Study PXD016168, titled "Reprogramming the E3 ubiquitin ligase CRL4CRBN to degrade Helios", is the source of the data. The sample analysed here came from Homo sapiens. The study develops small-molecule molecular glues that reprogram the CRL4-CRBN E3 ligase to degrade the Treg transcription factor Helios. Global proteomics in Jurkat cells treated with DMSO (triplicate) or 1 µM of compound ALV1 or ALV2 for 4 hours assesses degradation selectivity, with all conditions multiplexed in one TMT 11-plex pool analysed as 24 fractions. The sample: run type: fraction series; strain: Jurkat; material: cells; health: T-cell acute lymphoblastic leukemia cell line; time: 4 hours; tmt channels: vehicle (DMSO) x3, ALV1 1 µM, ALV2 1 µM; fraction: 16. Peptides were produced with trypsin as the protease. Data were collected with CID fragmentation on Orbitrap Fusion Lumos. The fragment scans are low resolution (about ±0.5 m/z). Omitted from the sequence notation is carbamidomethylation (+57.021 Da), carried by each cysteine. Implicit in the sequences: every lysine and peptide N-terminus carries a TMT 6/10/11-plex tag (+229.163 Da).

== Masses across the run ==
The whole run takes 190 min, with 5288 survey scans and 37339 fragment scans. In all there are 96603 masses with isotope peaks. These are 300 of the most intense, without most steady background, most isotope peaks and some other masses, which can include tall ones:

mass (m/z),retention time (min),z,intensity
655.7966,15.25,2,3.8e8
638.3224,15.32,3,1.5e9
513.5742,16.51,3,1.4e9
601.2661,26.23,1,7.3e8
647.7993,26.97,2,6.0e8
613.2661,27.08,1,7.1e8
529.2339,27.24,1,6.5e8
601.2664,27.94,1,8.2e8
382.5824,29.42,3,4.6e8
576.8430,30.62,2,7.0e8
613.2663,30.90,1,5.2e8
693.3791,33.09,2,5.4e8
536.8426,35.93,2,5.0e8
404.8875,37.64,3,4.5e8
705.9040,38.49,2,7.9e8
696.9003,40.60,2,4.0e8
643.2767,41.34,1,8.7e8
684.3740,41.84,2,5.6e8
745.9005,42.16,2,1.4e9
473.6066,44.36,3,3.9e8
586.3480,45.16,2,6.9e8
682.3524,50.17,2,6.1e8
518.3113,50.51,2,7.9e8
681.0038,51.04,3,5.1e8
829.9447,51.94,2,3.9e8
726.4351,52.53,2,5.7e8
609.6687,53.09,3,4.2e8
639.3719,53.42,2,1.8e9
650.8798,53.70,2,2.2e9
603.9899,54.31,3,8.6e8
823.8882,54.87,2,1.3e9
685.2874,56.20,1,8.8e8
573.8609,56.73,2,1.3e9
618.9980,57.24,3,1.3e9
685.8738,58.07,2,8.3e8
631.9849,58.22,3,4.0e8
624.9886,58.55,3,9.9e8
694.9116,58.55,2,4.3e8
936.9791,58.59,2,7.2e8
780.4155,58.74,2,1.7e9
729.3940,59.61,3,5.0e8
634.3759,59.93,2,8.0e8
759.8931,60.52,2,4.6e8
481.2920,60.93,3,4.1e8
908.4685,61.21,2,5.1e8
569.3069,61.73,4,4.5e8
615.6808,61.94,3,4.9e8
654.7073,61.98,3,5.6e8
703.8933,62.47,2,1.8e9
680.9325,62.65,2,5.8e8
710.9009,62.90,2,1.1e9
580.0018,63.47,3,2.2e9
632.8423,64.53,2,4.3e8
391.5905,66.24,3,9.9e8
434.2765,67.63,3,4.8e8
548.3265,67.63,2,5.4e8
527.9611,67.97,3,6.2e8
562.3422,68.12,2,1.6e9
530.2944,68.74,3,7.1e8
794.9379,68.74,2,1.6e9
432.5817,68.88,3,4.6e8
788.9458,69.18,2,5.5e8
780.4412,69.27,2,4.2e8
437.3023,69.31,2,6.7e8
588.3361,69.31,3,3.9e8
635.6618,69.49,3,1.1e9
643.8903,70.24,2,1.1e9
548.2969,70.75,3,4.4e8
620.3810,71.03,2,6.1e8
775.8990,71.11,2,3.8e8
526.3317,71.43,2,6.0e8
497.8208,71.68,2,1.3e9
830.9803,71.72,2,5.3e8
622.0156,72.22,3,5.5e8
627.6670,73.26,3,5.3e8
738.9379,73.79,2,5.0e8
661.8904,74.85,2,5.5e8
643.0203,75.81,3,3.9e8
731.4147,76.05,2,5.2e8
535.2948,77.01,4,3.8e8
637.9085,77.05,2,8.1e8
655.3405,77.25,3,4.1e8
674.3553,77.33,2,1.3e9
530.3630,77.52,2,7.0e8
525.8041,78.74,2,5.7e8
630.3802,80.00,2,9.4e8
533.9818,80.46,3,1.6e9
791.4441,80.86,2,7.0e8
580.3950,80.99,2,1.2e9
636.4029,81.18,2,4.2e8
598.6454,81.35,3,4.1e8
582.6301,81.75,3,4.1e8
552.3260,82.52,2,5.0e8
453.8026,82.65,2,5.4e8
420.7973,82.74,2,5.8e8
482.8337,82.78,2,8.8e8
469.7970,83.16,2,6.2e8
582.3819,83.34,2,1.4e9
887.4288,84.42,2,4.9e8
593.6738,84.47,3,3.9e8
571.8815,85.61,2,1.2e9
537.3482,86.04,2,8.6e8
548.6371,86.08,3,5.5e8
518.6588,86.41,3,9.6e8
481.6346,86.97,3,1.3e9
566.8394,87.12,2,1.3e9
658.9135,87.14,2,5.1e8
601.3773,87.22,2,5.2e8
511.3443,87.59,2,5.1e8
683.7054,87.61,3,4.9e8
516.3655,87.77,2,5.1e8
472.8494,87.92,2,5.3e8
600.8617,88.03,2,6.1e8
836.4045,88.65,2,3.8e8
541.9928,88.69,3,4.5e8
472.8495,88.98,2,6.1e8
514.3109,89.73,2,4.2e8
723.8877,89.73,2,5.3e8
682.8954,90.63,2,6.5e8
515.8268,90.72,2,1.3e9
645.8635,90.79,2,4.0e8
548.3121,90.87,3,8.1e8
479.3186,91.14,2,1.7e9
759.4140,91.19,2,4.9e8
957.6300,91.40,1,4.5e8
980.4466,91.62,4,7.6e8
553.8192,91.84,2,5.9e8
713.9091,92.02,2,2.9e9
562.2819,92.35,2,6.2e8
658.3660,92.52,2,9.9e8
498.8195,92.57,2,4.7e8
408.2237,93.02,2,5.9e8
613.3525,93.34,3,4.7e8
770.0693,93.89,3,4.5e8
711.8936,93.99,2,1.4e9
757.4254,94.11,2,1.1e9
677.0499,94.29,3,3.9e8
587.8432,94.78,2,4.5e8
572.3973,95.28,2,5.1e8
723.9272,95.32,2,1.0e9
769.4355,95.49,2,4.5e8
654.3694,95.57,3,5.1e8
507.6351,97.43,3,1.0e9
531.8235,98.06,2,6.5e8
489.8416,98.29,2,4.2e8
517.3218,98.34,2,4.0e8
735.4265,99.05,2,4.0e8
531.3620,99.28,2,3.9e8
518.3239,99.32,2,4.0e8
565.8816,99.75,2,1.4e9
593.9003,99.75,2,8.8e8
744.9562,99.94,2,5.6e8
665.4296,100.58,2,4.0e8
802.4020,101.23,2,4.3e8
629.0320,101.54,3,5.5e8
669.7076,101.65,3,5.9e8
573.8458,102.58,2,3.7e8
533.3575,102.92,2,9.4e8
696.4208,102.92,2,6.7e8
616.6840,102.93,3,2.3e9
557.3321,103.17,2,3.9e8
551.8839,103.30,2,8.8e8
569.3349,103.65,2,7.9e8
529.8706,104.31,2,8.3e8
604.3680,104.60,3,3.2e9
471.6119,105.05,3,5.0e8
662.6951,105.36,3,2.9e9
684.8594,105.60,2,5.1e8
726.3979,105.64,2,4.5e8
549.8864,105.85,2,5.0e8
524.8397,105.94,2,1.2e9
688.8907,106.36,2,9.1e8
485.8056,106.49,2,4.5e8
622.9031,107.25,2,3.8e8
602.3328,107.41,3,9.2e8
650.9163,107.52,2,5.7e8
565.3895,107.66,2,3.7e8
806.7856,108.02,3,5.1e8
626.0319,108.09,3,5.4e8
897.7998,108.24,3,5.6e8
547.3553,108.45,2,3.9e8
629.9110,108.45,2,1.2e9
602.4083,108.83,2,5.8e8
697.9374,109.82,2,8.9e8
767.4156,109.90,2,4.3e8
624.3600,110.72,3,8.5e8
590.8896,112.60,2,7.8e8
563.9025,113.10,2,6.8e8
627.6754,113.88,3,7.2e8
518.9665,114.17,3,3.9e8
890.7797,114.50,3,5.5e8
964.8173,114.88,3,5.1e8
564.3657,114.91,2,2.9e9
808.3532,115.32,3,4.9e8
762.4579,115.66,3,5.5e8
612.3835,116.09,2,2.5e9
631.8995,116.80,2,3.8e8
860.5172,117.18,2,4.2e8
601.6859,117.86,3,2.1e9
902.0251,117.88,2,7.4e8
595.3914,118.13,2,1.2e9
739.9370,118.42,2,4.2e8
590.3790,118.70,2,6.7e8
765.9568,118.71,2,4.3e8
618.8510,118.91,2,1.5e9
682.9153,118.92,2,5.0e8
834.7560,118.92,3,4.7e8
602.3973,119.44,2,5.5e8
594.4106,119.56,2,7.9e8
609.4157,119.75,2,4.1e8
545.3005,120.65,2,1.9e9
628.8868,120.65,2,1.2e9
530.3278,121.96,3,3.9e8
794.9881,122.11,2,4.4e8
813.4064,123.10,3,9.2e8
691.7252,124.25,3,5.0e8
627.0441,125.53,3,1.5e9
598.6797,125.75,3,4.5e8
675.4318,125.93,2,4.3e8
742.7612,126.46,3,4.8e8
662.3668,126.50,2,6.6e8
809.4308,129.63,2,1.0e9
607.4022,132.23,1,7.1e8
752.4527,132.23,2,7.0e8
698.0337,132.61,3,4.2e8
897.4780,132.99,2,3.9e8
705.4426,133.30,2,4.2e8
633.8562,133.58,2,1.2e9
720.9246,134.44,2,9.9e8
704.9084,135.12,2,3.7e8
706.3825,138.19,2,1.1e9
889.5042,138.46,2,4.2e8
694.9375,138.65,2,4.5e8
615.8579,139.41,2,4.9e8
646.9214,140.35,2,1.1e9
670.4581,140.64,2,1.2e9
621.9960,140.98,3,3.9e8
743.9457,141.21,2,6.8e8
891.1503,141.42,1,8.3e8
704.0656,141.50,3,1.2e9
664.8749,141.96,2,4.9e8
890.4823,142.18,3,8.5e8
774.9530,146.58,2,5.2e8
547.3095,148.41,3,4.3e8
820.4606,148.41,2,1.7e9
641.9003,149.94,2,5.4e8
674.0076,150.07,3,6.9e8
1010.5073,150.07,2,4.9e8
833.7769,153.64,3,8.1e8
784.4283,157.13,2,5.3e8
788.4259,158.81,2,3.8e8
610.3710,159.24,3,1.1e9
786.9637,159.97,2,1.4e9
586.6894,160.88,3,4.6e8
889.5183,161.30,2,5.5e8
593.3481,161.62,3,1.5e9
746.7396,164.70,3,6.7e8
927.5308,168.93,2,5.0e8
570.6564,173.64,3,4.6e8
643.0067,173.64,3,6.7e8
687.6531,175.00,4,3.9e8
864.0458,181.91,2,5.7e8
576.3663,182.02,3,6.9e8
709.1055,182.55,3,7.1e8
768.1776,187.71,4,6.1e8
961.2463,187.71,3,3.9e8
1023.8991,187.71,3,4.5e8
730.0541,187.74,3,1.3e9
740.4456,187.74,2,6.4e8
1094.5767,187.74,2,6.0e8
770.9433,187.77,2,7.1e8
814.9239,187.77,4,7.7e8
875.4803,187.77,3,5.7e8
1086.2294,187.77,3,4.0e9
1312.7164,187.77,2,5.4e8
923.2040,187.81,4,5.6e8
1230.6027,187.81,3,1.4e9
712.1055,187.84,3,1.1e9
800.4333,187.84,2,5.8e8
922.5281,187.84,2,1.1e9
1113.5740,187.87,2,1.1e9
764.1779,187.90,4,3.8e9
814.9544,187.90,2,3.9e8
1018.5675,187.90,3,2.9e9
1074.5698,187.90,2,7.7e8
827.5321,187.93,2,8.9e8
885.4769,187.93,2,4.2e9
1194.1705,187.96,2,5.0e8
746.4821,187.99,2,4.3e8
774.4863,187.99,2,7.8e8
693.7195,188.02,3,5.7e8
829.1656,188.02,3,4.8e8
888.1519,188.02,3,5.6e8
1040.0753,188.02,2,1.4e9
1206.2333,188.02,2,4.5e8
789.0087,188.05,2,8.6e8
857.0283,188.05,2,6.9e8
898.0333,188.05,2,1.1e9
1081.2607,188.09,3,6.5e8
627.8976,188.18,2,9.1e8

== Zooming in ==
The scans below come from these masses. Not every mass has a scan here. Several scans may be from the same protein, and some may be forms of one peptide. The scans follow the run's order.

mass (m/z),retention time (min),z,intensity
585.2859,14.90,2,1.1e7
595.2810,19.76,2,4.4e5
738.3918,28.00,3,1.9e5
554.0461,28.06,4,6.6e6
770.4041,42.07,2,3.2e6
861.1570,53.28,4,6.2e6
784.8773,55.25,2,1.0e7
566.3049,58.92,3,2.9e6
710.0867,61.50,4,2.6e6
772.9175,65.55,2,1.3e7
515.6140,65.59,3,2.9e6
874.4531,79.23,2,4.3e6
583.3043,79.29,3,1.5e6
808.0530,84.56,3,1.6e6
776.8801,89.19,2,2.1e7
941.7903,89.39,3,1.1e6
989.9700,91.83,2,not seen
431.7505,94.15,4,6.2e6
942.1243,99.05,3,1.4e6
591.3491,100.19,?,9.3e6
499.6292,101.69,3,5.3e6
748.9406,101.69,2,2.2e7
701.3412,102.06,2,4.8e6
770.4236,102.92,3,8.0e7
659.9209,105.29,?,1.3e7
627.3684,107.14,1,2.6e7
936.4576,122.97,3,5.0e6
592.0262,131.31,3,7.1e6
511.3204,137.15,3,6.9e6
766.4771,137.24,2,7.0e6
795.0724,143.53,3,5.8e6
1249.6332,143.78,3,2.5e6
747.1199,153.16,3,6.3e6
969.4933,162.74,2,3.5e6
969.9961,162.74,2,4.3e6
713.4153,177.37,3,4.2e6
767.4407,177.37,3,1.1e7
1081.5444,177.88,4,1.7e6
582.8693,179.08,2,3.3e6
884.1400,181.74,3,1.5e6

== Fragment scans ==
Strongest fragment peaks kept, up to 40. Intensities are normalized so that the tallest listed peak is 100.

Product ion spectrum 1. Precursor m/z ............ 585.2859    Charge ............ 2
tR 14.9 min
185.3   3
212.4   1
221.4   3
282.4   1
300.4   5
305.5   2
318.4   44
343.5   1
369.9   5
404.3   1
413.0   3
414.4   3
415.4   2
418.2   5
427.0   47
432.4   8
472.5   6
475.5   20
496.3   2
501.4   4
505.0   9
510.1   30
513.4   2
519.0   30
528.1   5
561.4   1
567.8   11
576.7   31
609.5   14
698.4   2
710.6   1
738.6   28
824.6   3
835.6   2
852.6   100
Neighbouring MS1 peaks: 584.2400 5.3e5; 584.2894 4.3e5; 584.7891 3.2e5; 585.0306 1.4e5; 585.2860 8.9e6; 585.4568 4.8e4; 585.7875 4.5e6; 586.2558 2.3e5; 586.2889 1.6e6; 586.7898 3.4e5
Peptide: LEHENPSD (0.99)
Source protein: Presequence protease, mitochondrial (PITRM1, Q5JRX3)
Identified fragments:
b5+: 852.6
b5++: 427.0
y3+: 318.4
precursor-H2O++: 576.7
b7++: 519.0
b4+: 738.6
b6++: 475.5
b3+: 609.5
y4+: 432.4
b2+: 472.5
b4++: 369.9
y3-H2O+: 300.4
y2+: 221.4
a5+: 824.6
b5-NH3+: 835.6
b1+: 343.5

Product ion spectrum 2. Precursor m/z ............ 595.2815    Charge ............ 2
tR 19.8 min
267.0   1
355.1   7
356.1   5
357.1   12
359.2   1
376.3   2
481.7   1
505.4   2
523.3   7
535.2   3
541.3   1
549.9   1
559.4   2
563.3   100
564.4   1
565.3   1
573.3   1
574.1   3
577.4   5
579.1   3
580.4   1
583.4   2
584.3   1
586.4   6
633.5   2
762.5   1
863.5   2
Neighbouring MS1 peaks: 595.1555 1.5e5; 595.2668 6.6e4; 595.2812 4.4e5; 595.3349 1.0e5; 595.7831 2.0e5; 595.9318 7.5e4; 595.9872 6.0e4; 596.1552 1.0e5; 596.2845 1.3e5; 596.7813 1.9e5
Peptide: EFTM(+15.99)TCR (0.90)
Source protein: RISC-loading complex subunit TARBP2 (TARBP2, Q15633)
Identified fragments:
precursor-H2O++: 586.4
a3+: 579.1

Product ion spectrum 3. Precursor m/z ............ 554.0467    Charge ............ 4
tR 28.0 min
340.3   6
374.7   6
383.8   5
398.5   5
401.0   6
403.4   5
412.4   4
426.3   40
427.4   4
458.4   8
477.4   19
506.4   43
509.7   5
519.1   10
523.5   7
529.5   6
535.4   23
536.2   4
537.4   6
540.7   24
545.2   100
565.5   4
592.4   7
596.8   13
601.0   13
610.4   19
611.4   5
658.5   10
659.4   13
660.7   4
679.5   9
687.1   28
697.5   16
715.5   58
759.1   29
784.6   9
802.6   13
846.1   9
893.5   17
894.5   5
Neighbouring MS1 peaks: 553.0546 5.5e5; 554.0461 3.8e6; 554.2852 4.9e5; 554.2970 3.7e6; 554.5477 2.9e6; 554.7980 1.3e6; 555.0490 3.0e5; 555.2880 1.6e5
Peptide: PVPSSSGGDAHVPHGSQVIR (0.99)
Source protein: Presequence protease, mitochondrial (PITRM1, Q5JRX3)
Identified fragments:
y14++: 715.5
y15+++: 506.4
b2+: 426.3
y15++: 759.1
y13++: 687.1
y16+++: 535.4
y14+++: 477.4
b4+: 610.4
y8+: 893.5
b5+: 697.5
y16++: 802.6
y18+++: 596.8
y11++: 601.0
y6+: 659.4
b14+++: 519.1
y12++: 658.5
b5-H2O+: 679.5
y17++: 846.1
b6+: 784.6
b3+: 523.5
b2+ isotope: 427.4
y10++: 565.5

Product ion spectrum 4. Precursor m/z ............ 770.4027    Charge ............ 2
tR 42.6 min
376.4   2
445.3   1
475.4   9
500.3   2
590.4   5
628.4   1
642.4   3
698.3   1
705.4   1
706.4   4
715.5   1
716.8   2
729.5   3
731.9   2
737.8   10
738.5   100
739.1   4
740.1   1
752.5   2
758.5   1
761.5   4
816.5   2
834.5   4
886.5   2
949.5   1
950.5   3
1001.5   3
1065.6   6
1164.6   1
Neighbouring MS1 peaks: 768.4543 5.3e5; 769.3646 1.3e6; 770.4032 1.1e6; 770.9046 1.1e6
Peptide: TM(+15.99)LDEDDVK (0.99)
Source protein: ATP-dependent RNA helicase DHX8 (DHX8, Q14562)
Identified fragments:
y2+: 475.4
b7+: 1065.6
y3+: 590.4
precursor-H2O++: 761.5
b4+: 706.4
y5+: 834.5
b6+: 950.5
y1+: 376.4
y5-H2O+: 816.5
b8+: 1164.6

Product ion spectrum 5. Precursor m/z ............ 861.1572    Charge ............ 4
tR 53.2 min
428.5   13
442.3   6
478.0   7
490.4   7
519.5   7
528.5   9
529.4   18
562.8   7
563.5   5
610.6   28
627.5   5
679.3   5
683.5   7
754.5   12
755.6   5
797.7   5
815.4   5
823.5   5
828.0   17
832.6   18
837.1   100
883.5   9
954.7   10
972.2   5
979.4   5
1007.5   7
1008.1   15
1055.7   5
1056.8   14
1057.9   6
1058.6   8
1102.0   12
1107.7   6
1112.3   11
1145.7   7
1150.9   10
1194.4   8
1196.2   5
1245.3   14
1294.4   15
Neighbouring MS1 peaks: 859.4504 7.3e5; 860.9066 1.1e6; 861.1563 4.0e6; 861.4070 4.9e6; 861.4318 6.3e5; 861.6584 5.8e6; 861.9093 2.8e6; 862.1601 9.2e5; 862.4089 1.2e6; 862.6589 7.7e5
Peptide: VAEPGAEATSSTGEES(+79.97)GSEHPPAVPMHNK (0.60); else VAEPGAEATSSTGEESGS(+79.97)EHPPAVPMHNK (0.15); else VAEPGAEATS(+79.97)STGEESGSEHPPAVPMHNK (0.10); else VAEPGAEATSS(+79.97)TGEESGSEHPPAVPMHNK (0.05)
The peaks do not settle the modification site.
Source protein: Ribosomal RNA processing protein 1 homolog B (RRP1B, Q14684)
Identified fragments for the leading candidate:
precursor-H3PO4++++: 837.1
y9++: 610.6
b3+: 529.4
b24++: 1294.4
y17++: 1056.8
y5++: 428.5
b6+: 754.5
b20++: 1112.3
y6+ or b8+: 954.7
y19++: 1150.9
b7+: 883.5
b9++: 528.5
y20++: 1194.4
y17-H3PO4++: 1007.5
y2+: 490.4
b5+: 683.5
y3+: 627.5
b6+ isotope: 755.6
b9+: 1055.7
b15++: 823.5

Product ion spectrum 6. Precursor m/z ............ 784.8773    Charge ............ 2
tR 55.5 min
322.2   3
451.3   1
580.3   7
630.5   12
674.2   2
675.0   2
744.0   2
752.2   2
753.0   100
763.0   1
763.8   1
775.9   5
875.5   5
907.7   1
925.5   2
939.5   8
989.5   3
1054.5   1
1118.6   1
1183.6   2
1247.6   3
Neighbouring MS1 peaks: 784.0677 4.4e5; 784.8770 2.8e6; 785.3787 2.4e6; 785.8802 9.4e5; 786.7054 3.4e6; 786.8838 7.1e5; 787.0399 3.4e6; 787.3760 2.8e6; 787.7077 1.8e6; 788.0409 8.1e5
Peptide: ATLDM(+15.99)PDEEFR (0.99)
Source protein: UPF0488 protein C8orf33 (C8orf33, Q9H7E9)
Identified fragments:
b4+: 630.5
y7+: 939.5
y4+: 580.3
precursor-H2O++: 775.9
b7+: 989.5
y2+: 322.2
b9+: 1247.6
y8+: 1054.5
y3+: 451.3
b8+: 1118.6

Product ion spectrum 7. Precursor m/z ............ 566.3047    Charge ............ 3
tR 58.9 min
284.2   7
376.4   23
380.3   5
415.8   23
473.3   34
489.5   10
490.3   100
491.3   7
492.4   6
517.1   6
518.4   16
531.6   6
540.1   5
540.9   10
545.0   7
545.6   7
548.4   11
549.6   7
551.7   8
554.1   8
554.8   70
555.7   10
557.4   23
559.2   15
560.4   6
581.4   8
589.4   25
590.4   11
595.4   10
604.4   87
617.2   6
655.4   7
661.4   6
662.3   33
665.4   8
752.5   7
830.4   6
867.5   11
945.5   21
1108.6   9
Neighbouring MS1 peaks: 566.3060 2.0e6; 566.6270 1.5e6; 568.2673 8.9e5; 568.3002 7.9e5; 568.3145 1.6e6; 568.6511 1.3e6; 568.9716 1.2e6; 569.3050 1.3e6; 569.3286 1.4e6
Peptide: EVGM(+15.99)PADYVNK (0.99)
Source protein: Cullin-5 (CUL5, Q93034)
Identified fragments:
y2+: 490.3
b9++: 604.4
b8++: 554.8
b7++: 473.3
b4+: 662.3
y3+: 589.4
b6++: 415.8
y1+: 376.4
b7+: 945.5
y7++: 518.4
y3+ isotope: 590.4
y5+: 867.5
b9-H2O++: 595.4
b8+: 1108.6
y4+: 752.5
y2+ isotope: 491.3
b6+: 830.4
b5++: 380.3

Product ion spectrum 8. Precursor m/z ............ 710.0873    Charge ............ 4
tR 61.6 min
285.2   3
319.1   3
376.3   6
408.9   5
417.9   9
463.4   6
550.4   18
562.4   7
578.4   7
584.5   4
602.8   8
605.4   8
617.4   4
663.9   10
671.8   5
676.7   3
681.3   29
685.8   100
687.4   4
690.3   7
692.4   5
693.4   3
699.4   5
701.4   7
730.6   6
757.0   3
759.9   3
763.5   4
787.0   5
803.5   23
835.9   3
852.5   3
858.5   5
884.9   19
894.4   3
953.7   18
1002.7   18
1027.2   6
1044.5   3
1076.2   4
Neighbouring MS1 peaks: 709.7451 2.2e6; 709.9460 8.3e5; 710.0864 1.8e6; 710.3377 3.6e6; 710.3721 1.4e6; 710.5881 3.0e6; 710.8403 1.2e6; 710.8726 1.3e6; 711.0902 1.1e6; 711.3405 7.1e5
Peptide: DNT(+79.97)PSGKSDDDFADFHSSK (0.40); else DNTPSGKS(+79.97)DDDFADFHSSK (0.30); else DNTPS(+79.97)GKSDDDFADFHSSK (0.25)
The peaks do not settle the modification site.
Source protein: Synergin gamma (SYNRG, Q9UMZ2)
Identified fragments for the leading candidate:
precursor-H3PO4++++: 685.8
b14-H3PO4++: 953.7
y3+: 550.4
b14++: 1002.7
y5++: 417.9
y1+: 376.3
b15-H3PO4++: 1027.2
y2+: 463.4
b11-H3PO4++: 787.0
y10++: 699.4
b9-H3PO4++: 671.8
b15++: 1076.2
y8++: 584.5
y4+: 687.4
b11++: 835.9
y11++: 757.0

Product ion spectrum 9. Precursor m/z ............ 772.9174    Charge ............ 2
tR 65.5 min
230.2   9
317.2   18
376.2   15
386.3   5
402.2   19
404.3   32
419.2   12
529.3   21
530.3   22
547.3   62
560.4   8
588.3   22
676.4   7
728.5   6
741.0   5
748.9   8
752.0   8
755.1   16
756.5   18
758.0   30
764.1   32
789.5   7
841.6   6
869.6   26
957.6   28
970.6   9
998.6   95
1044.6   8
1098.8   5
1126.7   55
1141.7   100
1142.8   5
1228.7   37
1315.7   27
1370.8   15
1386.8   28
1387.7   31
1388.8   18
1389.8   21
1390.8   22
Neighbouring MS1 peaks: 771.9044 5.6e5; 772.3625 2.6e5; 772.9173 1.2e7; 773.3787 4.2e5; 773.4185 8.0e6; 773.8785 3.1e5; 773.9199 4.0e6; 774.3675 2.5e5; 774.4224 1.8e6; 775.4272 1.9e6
Peptide: SSPSPALEQPFR (0.99)
Source protein: Synergin gamma (SYNRG, Q9UMZ2)
Identified fragments:
y10+: 1141.7
b8+: 998.6
y4+: 547.3
b9+: 1126.7
y11+: 1228.7
b2+: 404.3
precursor-H2O++: 764.1
y8+: 957.6
b7+: 869.6
b4+: 588.3
y4-NH3+: 530.3
y4-H2O+: 529.3
y3-NH3+: 402.2
b6+: 756.5
b1+: 317.2
b11+: 1370.8
a2+: 376.2
y3+: 419.2
a8+: 970.6
y9+: 1044.6
a4+: 560.4
y5+: 676.4
y6+: 789.5
a7+: 841.6
a6+: 728.5
b2-H2O+: 386.3
y10+ isotope: 1142.8
a9+: 1098.8

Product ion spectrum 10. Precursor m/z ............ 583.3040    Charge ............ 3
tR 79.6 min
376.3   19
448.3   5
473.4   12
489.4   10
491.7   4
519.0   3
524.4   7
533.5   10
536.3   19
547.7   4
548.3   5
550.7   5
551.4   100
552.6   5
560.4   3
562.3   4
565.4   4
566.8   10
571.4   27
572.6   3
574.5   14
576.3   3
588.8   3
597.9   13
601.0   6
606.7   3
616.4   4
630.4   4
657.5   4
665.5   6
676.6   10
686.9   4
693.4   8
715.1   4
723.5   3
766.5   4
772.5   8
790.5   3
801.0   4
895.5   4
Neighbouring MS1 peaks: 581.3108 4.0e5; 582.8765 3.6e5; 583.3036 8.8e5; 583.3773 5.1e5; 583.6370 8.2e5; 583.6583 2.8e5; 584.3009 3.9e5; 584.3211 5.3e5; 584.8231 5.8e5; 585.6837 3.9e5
Peptide: YYPLESTECK (0.90)
Source protein: Cysteine-rich protein 2-binding protein (KAT14, Q9H8E8)
Identified fragments:
y2+: 536.3
y1+: 376.3
b8-H2O++: 597.9
b7-H2O++: 533.5
y3+: 665.5
y7++: 548.3
b5+: 895.5

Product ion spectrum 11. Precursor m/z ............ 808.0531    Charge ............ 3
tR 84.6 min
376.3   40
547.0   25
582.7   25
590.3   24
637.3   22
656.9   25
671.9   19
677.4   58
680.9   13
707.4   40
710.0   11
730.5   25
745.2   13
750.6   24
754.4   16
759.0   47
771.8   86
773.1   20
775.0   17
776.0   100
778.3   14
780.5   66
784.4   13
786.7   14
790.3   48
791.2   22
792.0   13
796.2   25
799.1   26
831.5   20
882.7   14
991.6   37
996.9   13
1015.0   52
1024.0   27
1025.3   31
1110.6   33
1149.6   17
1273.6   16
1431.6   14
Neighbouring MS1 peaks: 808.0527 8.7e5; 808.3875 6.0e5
Peptide: FANSCDSVYSACTD(-18.01)GTVK (0.25); else FANSCDSVYSACTDGT(-18.01)VK (0.10)
The peaks do not settle the modification site.
Source protein: WD repeat-containing protein 89 (WDR89, Q96FK6), if the peptide is right
Identified fragments for the leading candidate:
b11-H2O++: 707.4
y1+: 376.3
y7+: 991.6
b8+: 1110.6
y5+: 730.5
y10++: 656.9
b9++: 637.3
y6+: 831.5
b10-H2O++: 671.9
y9+: 1149.6
b9+: 1273.6
b11+: 1431.6
b10++: 680.9

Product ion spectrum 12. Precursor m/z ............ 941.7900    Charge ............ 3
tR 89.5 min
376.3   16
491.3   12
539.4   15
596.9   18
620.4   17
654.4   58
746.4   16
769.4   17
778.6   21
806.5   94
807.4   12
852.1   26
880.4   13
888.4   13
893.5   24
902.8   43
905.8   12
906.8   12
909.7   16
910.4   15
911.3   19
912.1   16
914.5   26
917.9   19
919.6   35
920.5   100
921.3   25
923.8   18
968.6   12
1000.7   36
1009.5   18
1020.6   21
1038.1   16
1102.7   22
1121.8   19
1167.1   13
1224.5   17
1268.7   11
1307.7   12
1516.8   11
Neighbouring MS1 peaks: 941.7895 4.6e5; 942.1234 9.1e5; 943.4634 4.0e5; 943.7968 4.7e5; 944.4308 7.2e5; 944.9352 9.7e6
Peptide: KDEMDDDTM(+15.99)FTTLGEEDK (0.99)
Source protein: HEAT repeat-containing protein 5B (HEATR5B, Q9P2D3)
Identified fragments:
y5+: 806.5
b7++: 654.4
b11++: 902.8
b13-H2O++: 1000.7
y6+: 919.6
b10++: 852.1
b11-H2O++: 893.5
b15++: 1102.7
b9++: 778.6
y7+: 1020.6
y8+: 1121.8
b6++: 596.9
b13++: 1009.5
b9-H2O++: 769.4
y3+: 620.4
b17++: 1224.5
y1+: 376.3
b14++: 1038.1
b5++: 539.4
b16++: 1167.1
y5+ isotope: 807.4
y2+: 491.3
b7+: 1307.7
y9+: 1268.7
y11+: 1516.8

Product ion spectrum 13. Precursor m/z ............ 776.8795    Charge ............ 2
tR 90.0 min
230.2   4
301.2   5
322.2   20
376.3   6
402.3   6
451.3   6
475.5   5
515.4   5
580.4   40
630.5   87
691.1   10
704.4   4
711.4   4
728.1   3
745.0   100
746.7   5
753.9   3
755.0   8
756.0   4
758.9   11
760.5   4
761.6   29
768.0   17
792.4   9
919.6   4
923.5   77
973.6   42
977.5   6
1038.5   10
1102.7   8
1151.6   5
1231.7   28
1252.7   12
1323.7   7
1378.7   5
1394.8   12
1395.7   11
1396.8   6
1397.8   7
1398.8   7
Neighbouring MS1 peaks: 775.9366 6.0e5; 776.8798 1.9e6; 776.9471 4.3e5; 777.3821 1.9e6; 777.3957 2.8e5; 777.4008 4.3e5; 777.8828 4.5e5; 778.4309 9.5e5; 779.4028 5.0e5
Relative to scan 6, the neutral mass is about 16.00 Da lighter. Shared peaks include scan 6's b4+, y2+, y3+ and y4+. Shifted by that mass: scan 6's b7+ to 973.6, b8+ to 1102.7, b9+ to 1231.7, y7+ to 923.5, y8+ to 1038.5.
Peptide: ATLDMPDEEFR (0.99)
Source protein: UPF0488 protein C8orf33 (C8orf33, Q9H7E9)
Identified fragments:
b4+: 630.5
y7+: 923.5
b7+: 973.6
y4+: 580.4
b5+: 761.6
b9+: 1231.7
y2+: 322.2
precursor-H2O++: 768.0
y10+: 1252.7
y8+: 1038.5
y6+: 792.4
b8+: 1102.7
y3+: 451.3
b2+: 402.3
b1+: 301.2
b10+: 1378.7
y9+: 1151.6
b3+: 515.4

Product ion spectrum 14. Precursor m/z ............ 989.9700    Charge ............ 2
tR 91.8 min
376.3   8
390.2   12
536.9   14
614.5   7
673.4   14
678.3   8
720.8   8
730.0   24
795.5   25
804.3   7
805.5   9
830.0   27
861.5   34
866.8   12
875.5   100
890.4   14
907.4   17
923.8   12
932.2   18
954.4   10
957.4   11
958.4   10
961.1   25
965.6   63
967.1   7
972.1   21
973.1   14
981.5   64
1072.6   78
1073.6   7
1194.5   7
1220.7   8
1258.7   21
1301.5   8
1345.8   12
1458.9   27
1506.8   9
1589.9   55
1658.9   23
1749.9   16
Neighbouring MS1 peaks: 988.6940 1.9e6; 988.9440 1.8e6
Peptide: RVETNQDWSLMCPN (0.99)
Source protein: Ribonucleoside-diphosphate reductase large subunit (RRM1, P23921)
Identified fragments:
b12++: 875.5
b7+: 1072.6
b11+: 1589.9
b10+: 1458.9
b11++: 795.5
b10++: 730.0
b8+: 1258.7
y7+: 907.4
b12+: 1749.9
y7-NH3+: 890.4
b9++: 673.4
b7++: 536.9
b9+: 1345.8
y3+: 390.2
b7+ isotope: 1073.6
b3+: 614.5

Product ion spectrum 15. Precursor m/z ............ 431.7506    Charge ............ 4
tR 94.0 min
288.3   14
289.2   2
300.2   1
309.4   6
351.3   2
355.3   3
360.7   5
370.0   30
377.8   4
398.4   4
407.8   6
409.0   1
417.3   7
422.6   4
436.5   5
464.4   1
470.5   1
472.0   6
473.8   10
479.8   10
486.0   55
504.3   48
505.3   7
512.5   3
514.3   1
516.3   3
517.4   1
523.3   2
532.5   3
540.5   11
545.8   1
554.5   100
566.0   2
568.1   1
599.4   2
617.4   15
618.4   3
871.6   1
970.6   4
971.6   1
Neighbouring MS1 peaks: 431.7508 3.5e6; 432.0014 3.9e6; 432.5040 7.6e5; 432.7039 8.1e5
Peptide: RWEGLVHISELR (0.99)
Source protein: ATP-dependent RNA helicase DHX8 (DHX8, Q14562)
Identified fragments:
b7++: 554.5
b6++: 486.0
y4+: 504.3
b7+++: 370.0
y5+: 617.4
y2+: 288.3
b10-H2O+++: 473.8
b10+++: 479.8
y3+: 417.3
y4+ isotope: 505.3
y5++: 309.4
b5++: 436.5
b6+: 970.6
y6++: 377.8
y5+ isotope: 618.4
y9++: 512.5
b6+ isotope: 971.6
b5+: 871.6

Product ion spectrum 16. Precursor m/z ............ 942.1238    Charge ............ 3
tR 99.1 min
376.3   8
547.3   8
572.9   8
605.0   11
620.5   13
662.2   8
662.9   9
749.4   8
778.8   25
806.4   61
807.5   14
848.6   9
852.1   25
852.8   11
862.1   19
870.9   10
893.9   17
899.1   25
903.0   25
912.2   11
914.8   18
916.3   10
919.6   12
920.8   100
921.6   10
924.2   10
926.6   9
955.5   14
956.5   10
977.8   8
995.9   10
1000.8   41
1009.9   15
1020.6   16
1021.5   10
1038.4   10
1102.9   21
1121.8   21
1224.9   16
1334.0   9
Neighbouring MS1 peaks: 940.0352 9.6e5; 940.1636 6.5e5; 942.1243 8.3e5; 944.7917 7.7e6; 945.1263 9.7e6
Peptide: KDEM(+15.99)DDDTMFTTLGEEDK at M+1 (0.98)
Source protein: HEAT repeat-containing protein 5B (HEATR5B, Q9P2D3)
Identified fragments:
y5+: 806.4
b13-H2O++: 1000.8
b10++: 852.1
b15++: 1102.9
b17++: 1224.9
y7+: 1020.6
b13++: 1009.9
y5+ isotope: 807.5
y3+: 620.5
y6+: 919.6
b6++: 605.0
b14++: 1038.4
y7+ isotope: 1021.5
b5++: 547.3
y1+: 376.3
y4+: 749.4

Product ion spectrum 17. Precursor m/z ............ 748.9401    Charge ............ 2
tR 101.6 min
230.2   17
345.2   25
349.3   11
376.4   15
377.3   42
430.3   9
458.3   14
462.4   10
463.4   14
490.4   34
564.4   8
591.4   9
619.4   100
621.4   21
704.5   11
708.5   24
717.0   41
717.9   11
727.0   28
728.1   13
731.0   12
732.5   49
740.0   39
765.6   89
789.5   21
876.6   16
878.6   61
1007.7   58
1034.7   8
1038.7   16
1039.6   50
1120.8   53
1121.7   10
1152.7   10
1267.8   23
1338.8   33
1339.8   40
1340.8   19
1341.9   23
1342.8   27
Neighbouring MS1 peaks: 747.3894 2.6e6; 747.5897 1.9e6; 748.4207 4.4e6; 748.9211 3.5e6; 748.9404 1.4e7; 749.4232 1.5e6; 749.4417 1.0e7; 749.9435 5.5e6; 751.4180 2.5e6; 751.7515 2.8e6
Peptide: FIEIGSGTSK (0.99)
Source protein: RISC-loading complex subunit TARBP2 (TARBP2, Q15633)
Identified fragments:
b3+: 619.4
y6+: 765.6
y7+: 878.6
y8+: 1007.7
y9+: 1120.8
b4+: 732.5
b1+: 377.3
precursor-H2O++: 740.0
b2+: 490.4
y5+: 708.5
b5+: 789.5
y4+: 621.4
b6+: 876.6
y1+: 376.4
y2+: 463.4
a1+: 349.3
a4+: 704.5
a2+: 462.4
a3+: 591.4
y3+: 564.4
b8+: 1034.7

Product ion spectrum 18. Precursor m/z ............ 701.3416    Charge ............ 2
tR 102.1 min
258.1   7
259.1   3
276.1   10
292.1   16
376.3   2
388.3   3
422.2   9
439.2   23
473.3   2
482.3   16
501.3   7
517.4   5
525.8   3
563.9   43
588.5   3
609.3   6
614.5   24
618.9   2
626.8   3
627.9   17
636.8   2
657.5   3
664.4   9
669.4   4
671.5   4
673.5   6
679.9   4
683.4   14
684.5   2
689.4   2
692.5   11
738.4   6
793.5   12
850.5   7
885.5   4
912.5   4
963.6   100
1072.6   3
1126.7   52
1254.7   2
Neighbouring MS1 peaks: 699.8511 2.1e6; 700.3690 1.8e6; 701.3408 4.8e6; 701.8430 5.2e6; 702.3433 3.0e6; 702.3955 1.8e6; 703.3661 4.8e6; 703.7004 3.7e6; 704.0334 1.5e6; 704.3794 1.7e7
Peptide: SAEFEGLYQE (0.99)
Source protein: Lipid droplet assembly factor 1 (LDAF1, Q96B96)
Identified fragments:
b7+: 963.6
b8+: 1126.7
y3+: 439.2
b5+: 793.5
precursor-H2O++: 692.5
y2+: 276.1
b4+: 664.4
y3-NH3+: 422.2
b6+: 850.5
y2-H2O+: 258.1
y5+: 609.3
y6+: 738.4
b3+: 517.4
y7+: 885.5
b2+: 388.3
b9+: 1254.7

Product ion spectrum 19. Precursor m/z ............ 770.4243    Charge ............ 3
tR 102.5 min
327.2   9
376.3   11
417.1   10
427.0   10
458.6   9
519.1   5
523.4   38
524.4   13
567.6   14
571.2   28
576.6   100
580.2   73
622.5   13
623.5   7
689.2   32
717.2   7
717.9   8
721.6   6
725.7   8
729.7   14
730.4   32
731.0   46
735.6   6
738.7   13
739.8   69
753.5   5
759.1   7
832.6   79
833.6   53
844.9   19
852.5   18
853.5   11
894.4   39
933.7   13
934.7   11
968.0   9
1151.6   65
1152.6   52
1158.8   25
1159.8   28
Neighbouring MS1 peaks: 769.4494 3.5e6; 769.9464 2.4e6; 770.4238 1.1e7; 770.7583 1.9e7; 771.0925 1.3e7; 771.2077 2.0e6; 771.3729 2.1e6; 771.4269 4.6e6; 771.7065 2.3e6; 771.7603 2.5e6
Relative to scan 1, this peptide measures about 1139.69 Da heavier. Shared peaks include that scan's b5+, b5++ and b7++.
Peptide: LEHENPSDPQTPLVFK (0.99)
Source protein: Presequence protease, mitochondrial (PITRM1, Q5JRX3)
Identified fragments:
b8++: 576.6
y5+: 832.6
y8++: 580.2
b11++: 739.8
b8+: 1151.6
y5+ isotope: 833.6
b8+ isotope: 1152.6
b14++: 894.4
y2+: 523.4
b11-H2O++: 730.4
b10++: 689.2
y8+: 1158.8
b13++: 844.9
b5+: 852.5
b8-H2O++: 567.6
y11++: 729.7
y6+: 933.7
y3+: 622.5
y2+ isotope: 524.4
y1+: 376.3
b5+ isotope: 853.5
y5++: 417.1
b5++: 427.0
b15++: 968.0
y3+ isotope: 623.5
y4+: 735.6
b7++: 519.1

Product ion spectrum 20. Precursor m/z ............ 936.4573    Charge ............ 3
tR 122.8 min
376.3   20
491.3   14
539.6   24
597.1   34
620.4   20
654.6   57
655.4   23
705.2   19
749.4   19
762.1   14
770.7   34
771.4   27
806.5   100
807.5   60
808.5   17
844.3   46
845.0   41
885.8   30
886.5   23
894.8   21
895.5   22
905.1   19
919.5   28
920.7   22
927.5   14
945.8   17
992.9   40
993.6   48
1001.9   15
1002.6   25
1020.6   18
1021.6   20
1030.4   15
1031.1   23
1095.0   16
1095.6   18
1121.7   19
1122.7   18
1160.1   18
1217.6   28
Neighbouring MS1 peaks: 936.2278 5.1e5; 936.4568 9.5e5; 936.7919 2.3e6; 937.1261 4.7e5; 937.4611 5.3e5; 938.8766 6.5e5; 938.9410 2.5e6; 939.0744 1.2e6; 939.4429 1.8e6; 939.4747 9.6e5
Relative to scan 12, this peptide measures about 16.00 Da lighter. The peaks in common include scan 12's b7++, y1+, y2+, y3+, y5+, y6+, y7+ and y8+. Shifted by that mass, divided by the ion's charge: scan 12's b9++ to 770.7, b10++ to 844.3, b11++ to 894.8, b13++ to 1001.9, b14++ to 1030.4.
Peptide: KDEMDDDTMFTTLGEEDK (0.99)
Source protein: HEAT repeat-containing protein 5B (HEATR5B, Q9P2D3)
Identified fragments:
y5+: 806.5
y5+ isotope: 807.5
b7++: 654.6
b10++: 844.3
b6++: 597.1
b9++: 770.7
y6+: 919.5
y7-H2O+: 1002.6
b5++: 539.6
b11++: 894.8
y3+: 620.4
y1+: 376.3
y4+: 749.4
y8+: 1121.7
b8++: 705.2
y7+: 1020.6
b13++: 1001.9
b14++: 1030.4
y2+: 491.3

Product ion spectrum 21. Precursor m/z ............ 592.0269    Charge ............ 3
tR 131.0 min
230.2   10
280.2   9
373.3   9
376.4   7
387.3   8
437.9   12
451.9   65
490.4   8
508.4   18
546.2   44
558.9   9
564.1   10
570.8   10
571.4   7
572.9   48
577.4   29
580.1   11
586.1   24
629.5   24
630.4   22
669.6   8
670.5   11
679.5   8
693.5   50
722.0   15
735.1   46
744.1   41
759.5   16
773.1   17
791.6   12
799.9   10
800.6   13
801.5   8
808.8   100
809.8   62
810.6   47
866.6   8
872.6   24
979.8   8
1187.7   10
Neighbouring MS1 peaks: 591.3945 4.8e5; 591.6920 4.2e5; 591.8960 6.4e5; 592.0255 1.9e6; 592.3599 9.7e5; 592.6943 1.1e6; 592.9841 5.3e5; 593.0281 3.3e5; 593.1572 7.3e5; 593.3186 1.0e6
Peptide: KWEIELQTLR (0.99)
Source protein: Homer protein homolog 2 (HOMER2, Q9NSB8)
Identified fragments:
b3++: 451.9
b7++: 693.5
b5++: 572.9
b8-H2O++: 735.1
b8++: 744.1
b6++: 629.5
y7+: 872.6
b4++: 508.4
y6+: 759.5
b9++: 800.6
b9-H2O++: 791.6
y9+: 1187.7
b5-H2O++: 564.1
b2++: 387.3

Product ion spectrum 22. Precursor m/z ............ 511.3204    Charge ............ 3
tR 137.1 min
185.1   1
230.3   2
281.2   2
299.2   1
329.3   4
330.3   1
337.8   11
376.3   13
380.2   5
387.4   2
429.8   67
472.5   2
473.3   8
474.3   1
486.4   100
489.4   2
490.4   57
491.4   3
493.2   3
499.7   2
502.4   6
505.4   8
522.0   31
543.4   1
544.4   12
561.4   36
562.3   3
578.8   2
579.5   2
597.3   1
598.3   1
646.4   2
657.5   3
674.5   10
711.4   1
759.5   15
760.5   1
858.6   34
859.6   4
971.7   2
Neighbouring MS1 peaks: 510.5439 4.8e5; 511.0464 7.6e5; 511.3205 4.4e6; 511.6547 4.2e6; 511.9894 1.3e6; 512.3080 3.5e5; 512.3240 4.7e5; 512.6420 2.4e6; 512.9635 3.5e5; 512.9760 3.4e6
Peptide: STLDIVLANK (0.99)
Source protein: Ribonucleoside-diphosphate reductase large subunit (RRM1, P23921)
Identified fragments:
b7++: 486.4
b6++: 429.8
y2+: 490.4
y3+: 561.4
b6+: 858.6
b8++: 522.0
b5+: 759.5
y1+: 376.3
y3-NH3+: 544.4
y4++: 337.8
y4+: 674.5
y2-NH3+: 473.3
precursor-H2O+++: 505.4
b5++: 380.2
b6+ isotope: 859.6
y2+ isotope: 491.4
y4-NH3+: 657.5
y3+ isotope: 562.3
y5++: 387.4
b4+: 646.4
b9++: 578.8
b7+: 971.7
y2-NH3+ isotope: 474.3
b5+ isotope: 760.5

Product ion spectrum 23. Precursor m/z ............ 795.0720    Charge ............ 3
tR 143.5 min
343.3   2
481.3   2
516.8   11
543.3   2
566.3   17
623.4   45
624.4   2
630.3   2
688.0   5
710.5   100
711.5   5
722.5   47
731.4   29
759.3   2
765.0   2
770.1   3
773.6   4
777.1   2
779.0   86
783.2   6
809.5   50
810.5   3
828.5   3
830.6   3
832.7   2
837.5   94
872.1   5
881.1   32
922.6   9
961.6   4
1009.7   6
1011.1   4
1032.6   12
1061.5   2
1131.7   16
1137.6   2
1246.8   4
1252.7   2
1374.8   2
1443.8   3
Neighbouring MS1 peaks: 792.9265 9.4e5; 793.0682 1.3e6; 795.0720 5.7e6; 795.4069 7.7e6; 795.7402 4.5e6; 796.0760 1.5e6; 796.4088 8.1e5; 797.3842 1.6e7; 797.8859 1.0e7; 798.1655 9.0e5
Peptide: LVGSEDMAVDQSIVSPYTSR (0.99)
Source protein: Cysteine-rich protein 2-binding protein (KAT14, Q9H8E8)
Identified fragments:
y6+: 710.5
b14++: 837.5
b13-H2O++: 779.0
y7+: 809.5
b12-H2O++: 722.5
y5+: 623.4
b15++: 881.1
b12++: 731.4
b9++: 566.3
b9+: 1131.7
b8+: 1032.6
b8++: 516.8
y8+: 922.6
y9+: 1009.7
b11++: 688.0
b15-H2O++: 872.1
y6+ isotope: 711.5
b7+: 961.6
b10+: 1246.8
b17++: 1011.1
y7+ isotope: 810.5
b6+: 830.6
b14-H2O++: 828.5
b12-H2O+: 1443.8
b18++: 1061.5
y5+ isotope: 624.4
b11+: 1374.8
y11+: 1252.7
y10+: 1137.6
b1+: 343.3

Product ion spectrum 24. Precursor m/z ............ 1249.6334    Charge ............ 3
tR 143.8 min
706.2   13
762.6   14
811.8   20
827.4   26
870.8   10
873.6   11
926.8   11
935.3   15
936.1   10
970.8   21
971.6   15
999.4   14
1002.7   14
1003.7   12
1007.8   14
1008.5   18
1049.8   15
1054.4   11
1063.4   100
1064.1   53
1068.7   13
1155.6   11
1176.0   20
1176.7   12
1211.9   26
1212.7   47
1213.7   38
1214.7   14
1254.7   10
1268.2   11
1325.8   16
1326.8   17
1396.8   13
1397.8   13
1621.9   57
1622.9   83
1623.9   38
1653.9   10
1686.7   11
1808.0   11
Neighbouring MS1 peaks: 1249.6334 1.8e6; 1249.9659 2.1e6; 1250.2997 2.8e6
Peptide: VMSNLVEHN(+0.98)GVLESEAGQPQALGSSGTCSSLK at M+1 (0.85)
Source protein: Ribosomal RNA processing protein 1 homolog B (RRP1B, Q14684)
Identified fragments:
b18++: 1063.4
y14+: 1621.9
y10+: 1212.7
y10+ isotope: 1213.7
b16++: 970.8
b20++: 1176.0
y14++: 811.8
y11+: 1325.8
b15++: 935.3
b17++: 999.4
b7+: 1002.7
b12++: 762.6
y8+: 1068.7
y12+: 1396.8
y12+ isotope: 1397.8
b11++: 706.2
b6+: 873.6
y9+: 1155.6
b9+: 1254.7
b14++: 870.8

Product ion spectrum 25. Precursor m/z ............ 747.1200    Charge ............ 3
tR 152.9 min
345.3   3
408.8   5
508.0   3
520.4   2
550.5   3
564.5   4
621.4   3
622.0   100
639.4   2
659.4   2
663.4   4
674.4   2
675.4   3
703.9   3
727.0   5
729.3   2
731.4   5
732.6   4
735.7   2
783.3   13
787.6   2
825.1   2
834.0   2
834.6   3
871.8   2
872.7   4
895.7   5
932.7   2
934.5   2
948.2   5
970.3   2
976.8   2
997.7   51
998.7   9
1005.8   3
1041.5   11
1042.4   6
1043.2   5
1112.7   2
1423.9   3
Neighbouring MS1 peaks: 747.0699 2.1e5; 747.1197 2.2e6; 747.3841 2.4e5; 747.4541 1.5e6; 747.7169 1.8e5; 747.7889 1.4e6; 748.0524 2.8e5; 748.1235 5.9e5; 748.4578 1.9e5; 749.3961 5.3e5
Peptide: AASKPTLDPIITVEGLR (0.99)
Source protein: Cysteine-rich protein 2-binding protein (KAT14, Q9H8E8)
Identified fragments:
b8++: 622.0
y9+: 997.7
b11++: 783.3
y9+ isotope: 998.7
b4++: 408.8
b5-H2O+: 895.7
b10++: 727.0
b14++: 948.2
b7++: 564.5
y13+: 1423.9
b6++: 508.0
y3+: 345.3
b12-H2O++: 825.1
y16++: 970.3
y10+: 1112.7
b15++: 976.8
y15++: 934.5
y7+: 787.6
y6+: 674.4

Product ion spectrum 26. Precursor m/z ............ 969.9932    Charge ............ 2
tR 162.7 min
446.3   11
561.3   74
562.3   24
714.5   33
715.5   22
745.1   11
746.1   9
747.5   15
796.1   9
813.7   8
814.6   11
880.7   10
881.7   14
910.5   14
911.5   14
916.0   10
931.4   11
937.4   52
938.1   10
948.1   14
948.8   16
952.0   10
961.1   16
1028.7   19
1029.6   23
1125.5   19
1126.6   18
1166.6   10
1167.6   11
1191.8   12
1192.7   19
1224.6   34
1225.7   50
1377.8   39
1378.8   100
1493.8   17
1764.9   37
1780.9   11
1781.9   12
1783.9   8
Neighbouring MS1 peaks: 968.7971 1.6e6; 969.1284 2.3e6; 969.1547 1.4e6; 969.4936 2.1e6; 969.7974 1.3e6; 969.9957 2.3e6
Peptide: SEDWYGSAVPLLTDR at M+1 (0.75)
Source protein: Transmembrane protein C16orf54 (C16orf54, Q6UWD8), if the peptide is right
Identified fragments:
b3+: 561.3
y12+: 1377.8
b9+: 1224.6
y6+: 714.5
b3+ isotope: 562.3
y10+: 1028.7
b8+: 1125.5
b4+: 747.5
b5+: 910.5
y11+: 1191.8
b2+: 446.3
y7+: 813.7

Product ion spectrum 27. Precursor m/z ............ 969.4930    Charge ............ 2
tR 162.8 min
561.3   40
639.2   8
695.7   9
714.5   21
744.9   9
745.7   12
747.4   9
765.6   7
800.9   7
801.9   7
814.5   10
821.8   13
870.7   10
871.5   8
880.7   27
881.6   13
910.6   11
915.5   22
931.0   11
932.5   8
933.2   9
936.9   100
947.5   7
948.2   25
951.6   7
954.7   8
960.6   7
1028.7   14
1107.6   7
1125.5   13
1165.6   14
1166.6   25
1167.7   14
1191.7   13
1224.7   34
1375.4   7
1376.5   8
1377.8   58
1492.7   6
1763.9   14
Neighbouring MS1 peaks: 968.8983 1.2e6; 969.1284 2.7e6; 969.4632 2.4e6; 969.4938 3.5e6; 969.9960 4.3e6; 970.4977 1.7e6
Peptide: SEDWYGSAVPLLTDR (0.99)
Source protein: Transmembrane protein C16orf54 (C16orf54, Q6UWD8)
Identified fragments:
y12+: 1377.8
b3+: 561.3
b9+: 1224.7
y6+: 714.5
b14+: 1763.9
y10+: 1028.7
y11+: 1191.7
b8+: 1125.5
b5+: 910.6
b4+: 747.4
y9-NH3+: 954.7
precursor-H2O++: 960.6
b8-H2O+: 1107.6
y13+: 1492.7

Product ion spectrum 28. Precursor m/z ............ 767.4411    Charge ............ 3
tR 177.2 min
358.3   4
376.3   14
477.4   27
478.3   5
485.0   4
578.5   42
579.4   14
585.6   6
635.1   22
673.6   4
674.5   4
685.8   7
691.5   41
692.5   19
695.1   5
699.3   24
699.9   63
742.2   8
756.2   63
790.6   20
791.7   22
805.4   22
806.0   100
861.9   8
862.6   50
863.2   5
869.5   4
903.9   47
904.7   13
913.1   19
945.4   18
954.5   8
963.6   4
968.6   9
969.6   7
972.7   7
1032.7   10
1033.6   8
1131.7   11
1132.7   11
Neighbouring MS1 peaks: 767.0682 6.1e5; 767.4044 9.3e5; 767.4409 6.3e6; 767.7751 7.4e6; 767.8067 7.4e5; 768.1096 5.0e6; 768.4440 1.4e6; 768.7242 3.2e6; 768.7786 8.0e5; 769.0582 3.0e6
Peptide: QPEWVVYHELVLTTK (0.99)
Source protein: ATP-dependent RNA helicase DHX8 (DHX8, Q14562)
Identified fragments:
b10++: 756.2
y6+ or b13-H2O++: 903.9
y3+: 578.5
y4+: 691.5
y2+: 477.4
b9++: 699.3
b8++: 635.1
b11++: 805.4
y5+: 790.6
y4+ isotope: 692.5
y3+ isotope: 579.4
y1+: 376.3
b7+: 1131.7
y7+: 1032.7
b6+: 968.6
b12++: 861.9
y7+ isotope: 1033.6
b6+ isotope: 969.6
y8++: 585.6
y2+ isotope: 478.3
b5+: 869.5
y4-NH3+: 674.5
y4-H2O+: 673.6
b1+: 358.3

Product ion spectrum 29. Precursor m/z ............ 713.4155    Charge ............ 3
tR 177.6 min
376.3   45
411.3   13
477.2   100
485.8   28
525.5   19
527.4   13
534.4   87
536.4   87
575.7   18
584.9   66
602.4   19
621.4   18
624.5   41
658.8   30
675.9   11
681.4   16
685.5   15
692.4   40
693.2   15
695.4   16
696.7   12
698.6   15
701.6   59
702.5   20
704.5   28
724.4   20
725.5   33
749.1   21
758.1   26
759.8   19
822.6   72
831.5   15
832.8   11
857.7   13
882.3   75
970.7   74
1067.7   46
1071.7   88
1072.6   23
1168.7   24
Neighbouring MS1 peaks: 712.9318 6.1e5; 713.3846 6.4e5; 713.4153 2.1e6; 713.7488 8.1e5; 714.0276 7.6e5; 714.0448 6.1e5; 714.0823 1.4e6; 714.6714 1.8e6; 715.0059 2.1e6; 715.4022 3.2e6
Peptide: VIINSTITPNMTFTK (0.99)
Source protein: Homer protein homolog 2 (HOMER2, Q9NSB8)
Identified fragments:
y2+: 477.2
b8+: 1071.7
y7++: 534.4
b8++: 536.4
b14++: 882.3
b7+ or y6+: 970.7
b13-H2O++: 822.6
y8++ or b9++: 584.9
y7+: 1067.7
y1+: 376.3
y3+: 624.5
y10++: 692.4
y4+: 725.5
b7++ or y6++: 485.8
b12++: 758.1
y8+ or b9+: 1168.7
b8+ isotope: 1072.6
b12-H2O++: 749.1
y7-H2O++: 525.5
b11-H2O++: 698.6
b13++: 831.5
b6+: 857.7
b8-H2O++ or a3+: 527.4

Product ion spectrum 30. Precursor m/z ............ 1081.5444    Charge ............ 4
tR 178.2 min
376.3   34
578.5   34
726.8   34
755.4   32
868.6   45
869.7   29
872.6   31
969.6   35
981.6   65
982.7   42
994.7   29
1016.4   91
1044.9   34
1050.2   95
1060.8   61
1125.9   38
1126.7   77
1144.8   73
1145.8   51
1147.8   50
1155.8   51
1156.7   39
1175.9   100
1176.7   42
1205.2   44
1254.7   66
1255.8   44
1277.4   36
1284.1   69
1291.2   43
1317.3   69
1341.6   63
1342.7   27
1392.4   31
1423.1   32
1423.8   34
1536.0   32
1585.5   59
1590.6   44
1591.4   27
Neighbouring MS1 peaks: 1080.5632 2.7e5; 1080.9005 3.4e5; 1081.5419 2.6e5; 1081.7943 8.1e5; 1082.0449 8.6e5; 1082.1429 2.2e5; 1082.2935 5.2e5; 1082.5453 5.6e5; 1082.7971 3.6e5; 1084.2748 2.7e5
Peptide: SVEPLLIYPTHYTGDDGYVSDTETSVVWNNEHVK (0.99)
Source protein: Procollagen galactosyltransferase 1 (COLGALT1, Q8NBJ5)
Identified fragments:
b19++: 1175.9
b8+: 1144.8
y8+: 1254.7
b7+: 981.6
y22++: 1341.6
y26+++: 1060.8
y7+: 1155.8
b8+ isotope: 1145.8
b6+: 868.6
y26++: 1590.6
y8+ isotope: 1255.8
b7+ isotope: 982.7
y7+ isotope: 1156.7
y6+: 969.6
y1+: 376.3
y7++: 578.5
b17++: 1044.9
y23++: 1423.1
b5+: 755.4
b13++: 872.6
b6+ isotope: 869.7
y24+++: 994.7

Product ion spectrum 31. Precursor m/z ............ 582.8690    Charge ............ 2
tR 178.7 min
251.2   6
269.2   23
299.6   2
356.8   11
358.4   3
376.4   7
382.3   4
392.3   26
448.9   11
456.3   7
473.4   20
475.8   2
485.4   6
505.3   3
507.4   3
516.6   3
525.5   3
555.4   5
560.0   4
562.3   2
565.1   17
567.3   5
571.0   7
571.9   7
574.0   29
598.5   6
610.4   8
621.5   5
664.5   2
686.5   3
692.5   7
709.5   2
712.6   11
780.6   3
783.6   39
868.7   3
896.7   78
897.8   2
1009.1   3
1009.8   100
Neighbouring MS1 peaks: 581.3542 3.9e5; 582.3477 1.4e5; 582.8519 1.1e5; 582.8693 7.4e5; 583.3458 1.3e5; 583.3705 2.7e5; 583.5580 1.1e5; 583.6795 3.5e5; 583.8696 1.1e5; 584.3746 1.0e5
Peptide: AALLNAILH (0.99)
Source protein: Nucleolar protein 11 (NOL11, Q9H8H0)
Identified fragments:
b8+: 1009.8
b7+: 896.7
b6+: 783.6
precursor-H2O++: 574.0
y2+: 269.2
b5+: 712.6
b4+: 598.5
y2-H2O+: 251.2
b3+: 485.4
y5+: 567.3
y3+: 382.3
a7+: 868.7
b7+ isotope: 897.8

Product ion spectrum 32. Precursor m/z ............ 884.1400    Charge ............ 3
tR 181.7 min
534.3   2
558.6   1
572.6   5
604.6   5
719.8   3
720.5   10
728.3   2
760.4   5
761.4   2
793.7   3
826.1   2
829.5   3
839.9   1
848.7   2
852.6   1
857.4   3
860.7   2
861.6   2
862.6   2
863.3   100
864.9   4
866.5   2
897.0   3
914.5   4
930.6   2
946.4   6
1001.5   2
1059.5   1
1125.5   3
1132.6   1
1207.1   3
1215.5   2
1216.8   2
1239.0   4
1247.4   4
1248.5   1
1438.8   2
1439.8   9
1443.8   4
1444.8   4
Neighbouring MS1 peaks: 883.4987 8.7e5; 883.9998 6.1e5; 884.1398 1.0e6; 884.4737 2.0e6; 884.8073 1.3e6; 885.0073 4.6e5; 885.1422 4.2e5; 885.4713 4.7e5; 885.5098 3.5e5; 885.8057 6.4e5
Peptide: GDTSM(+15.99)LKPTLMAAVPEIMDR (0.85)
Source protein: Fatty acid CoA ligase Acsl3 (ACSL3, O95573)
Identified fragments:
b5-NH3+: 720.5
y6+: 760.4
b7++: 604.6
y13+ isotope: 1444.8
y13+: 1443.8
y6+ isotope: 761.4
y10+: 1132.6

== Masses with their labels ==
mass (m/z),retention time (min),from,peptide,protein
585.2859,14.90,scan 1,LEHENPSD,PITRM1
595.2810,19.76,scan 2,EFTM(+15.99)TCR,TARBP2
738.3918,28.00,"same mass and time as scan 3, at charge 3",PVPSSSGGDAHVPHGSQVIR,PITRM1
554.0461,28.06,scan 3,PVPSSSGGDAHVPHGSQVIR,PITRM1
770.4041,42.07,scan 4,TM(+15.99)LDEDDVK,DHX8
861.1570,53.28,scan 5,VAEPGAEATSSTGEES(+79.97)GSEHPPAVPMHNK (site uncertain),RRP1B
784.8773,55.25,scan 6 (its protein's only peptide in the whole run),ATLDM(+15.99)PDEEFR,C8orf33 (rests on one peptide)
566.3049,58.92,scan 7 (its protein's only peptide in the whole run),EVGM(+15.99)PADYVNK,CUL5 (rests on one peptide)
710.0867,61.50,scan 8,DNT(+79.97)PSGKSDDDFADFHSSK (site uncertain),SYNRG
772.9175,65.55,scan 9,SSPSPALEQPFR,SYNRG
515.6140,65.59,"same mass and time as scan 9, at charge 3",SSPSPALEQPFR,SYNRG
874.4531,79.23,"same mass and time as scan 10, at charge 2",YYPLESTECK,KAT14
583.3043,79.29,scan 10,YYPLESTECK,KAT14
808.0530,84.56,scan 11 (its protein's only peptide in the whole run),FANSCDSVYSACTD(-18.01)GTVK (only a guess),"WDR89, if the peptide is right (rests on one peptide)"
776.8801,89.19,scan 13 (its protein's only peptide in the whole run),ATLDMPDEEFR,C8orf33 (rests on one peptide)
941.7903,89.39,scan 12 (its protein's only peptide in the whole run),KDEMDDDTM(+15.99)FTTLGEEDK,HEATR5B (rests on one peptide)
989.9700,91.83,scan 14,RVETNQDWSLMCPN,RRM1
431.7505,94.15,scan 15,RWEGLVHISELR,DHX8
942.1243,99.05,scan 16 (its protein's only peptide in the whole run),KDEM(+15.99)DDDTMFTTLGEEDK at M+1,HEATR5B (rests on one peptide)
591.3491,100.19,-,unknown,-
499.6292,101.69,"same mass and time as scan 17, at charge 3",FIEIGSGTSK,TARBP2
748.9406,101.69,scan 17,FIEIGSGTSK,TARBP2
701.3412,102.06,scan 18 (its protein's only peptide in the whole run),SAEFEGLYQE,LDAF1 (rests on one peptide)
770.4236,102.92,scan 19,LEHENPSDPQTPLVFK,PITRM1
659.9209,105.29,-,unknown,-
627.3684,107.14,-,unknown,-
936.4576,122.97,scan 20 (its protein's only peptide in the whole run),KDEMDDDTMFTTLGEEDK,HEATR5B (rests on one peptide)
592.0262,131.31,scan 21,KWEIELQTLR,HOMER2
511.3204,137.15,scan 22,STLDIVLANK,RRM1
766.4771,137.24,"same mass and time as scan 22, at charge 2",STLDIVLANK,RRM1
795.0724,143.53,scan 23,LVGSEDMAVDQSIVSPYTSR,KAT14
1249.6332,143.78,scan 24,VMSNLVEHN(+0.98)GVLESEAGQPQALGSSGTCSSLK at M+1,RRP1B
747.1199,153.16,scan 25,AASKPTLDPIITVEGLR,KAT14
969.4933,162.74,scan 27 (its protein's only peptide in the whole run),SEDWYGSAVPLLTDR,C16orf54 (rests on one peptide)
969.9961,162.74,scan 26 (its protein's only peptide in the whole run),SEDWYGSAVPLLTDR at M+1 (uncertain),"C16orf54, if the peptide is right (rests on one peptide)"
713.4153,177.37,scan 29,VIINSTITPNMTFTK,HOMER2
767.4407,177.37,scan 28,QPEWVVYHELVLTTK,DHX8
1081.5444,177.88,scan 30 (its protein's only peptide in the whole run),SVEPLLIYPTHYTGDDGYVSDTETSVVWNNEHVK,COLGALT1 (rests on one peptide)
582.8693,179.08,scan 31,AALLNAILH,NOL11
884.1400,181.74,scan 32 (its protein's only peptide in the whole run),GDTSM(+15.99)LKPTLMAAVPEIMDR,ACSL3 (rests on one peptide)

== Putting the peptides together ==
- Scans 1, 3 and 19: 3 peptides of Presequence protease, mitochondrial (PITRM1, Q5JRX3). These scans cover residues 184-199 and 821-840 of its 1037 residues.
- Scans 2 and 17: 2 peptides of RISC-loading complex subunit TARBP2 (TARBP2, Q15633). These scans cover residues 191-197 and 201-210 of its 366 residues.
- Scans 4, 15 and 28: 3 peptides of ATP-dependent RNA helicase DHX8 (DHX8, Q14562). These scans cover residues 132-140, 290-301 and 1145-1159 of its 1220 residues.
- Scans 5 and 24: 2 peptides of Ribosomal RNA processing protein 1 homolog B (RRP1B, Q14684). These scans cover residues 443-471 and 601-632 of its 758 residues.
- Scans 8 and 9: 2 peptides of Synergin gamma (SYNRG, Q9UMZ2). These scans cover residues 765-783 and 1084-1095 of its 1314 residues.
- Scans 10, 23 and 25: 3 peptides of Cysteine-rich protein 2-binding protein (KAT14, Q9H8E8). These scans cover residues 228-244, 577-596 and 764-773 of its 782 residues.
- Scans 14 and 22: 2 peptides of Ribonucleoside-diphosphate reductase large subunit (RRM1, P23921). These scans cover residues 119-128 and 341-354 of its 792 residues.
- Scans 21 and 29: 2 peptides of Homer protein homolog 2 (HOMER2, Q9NSB8). These scans cover residues 55-69 and 182-191 of its 354 residues.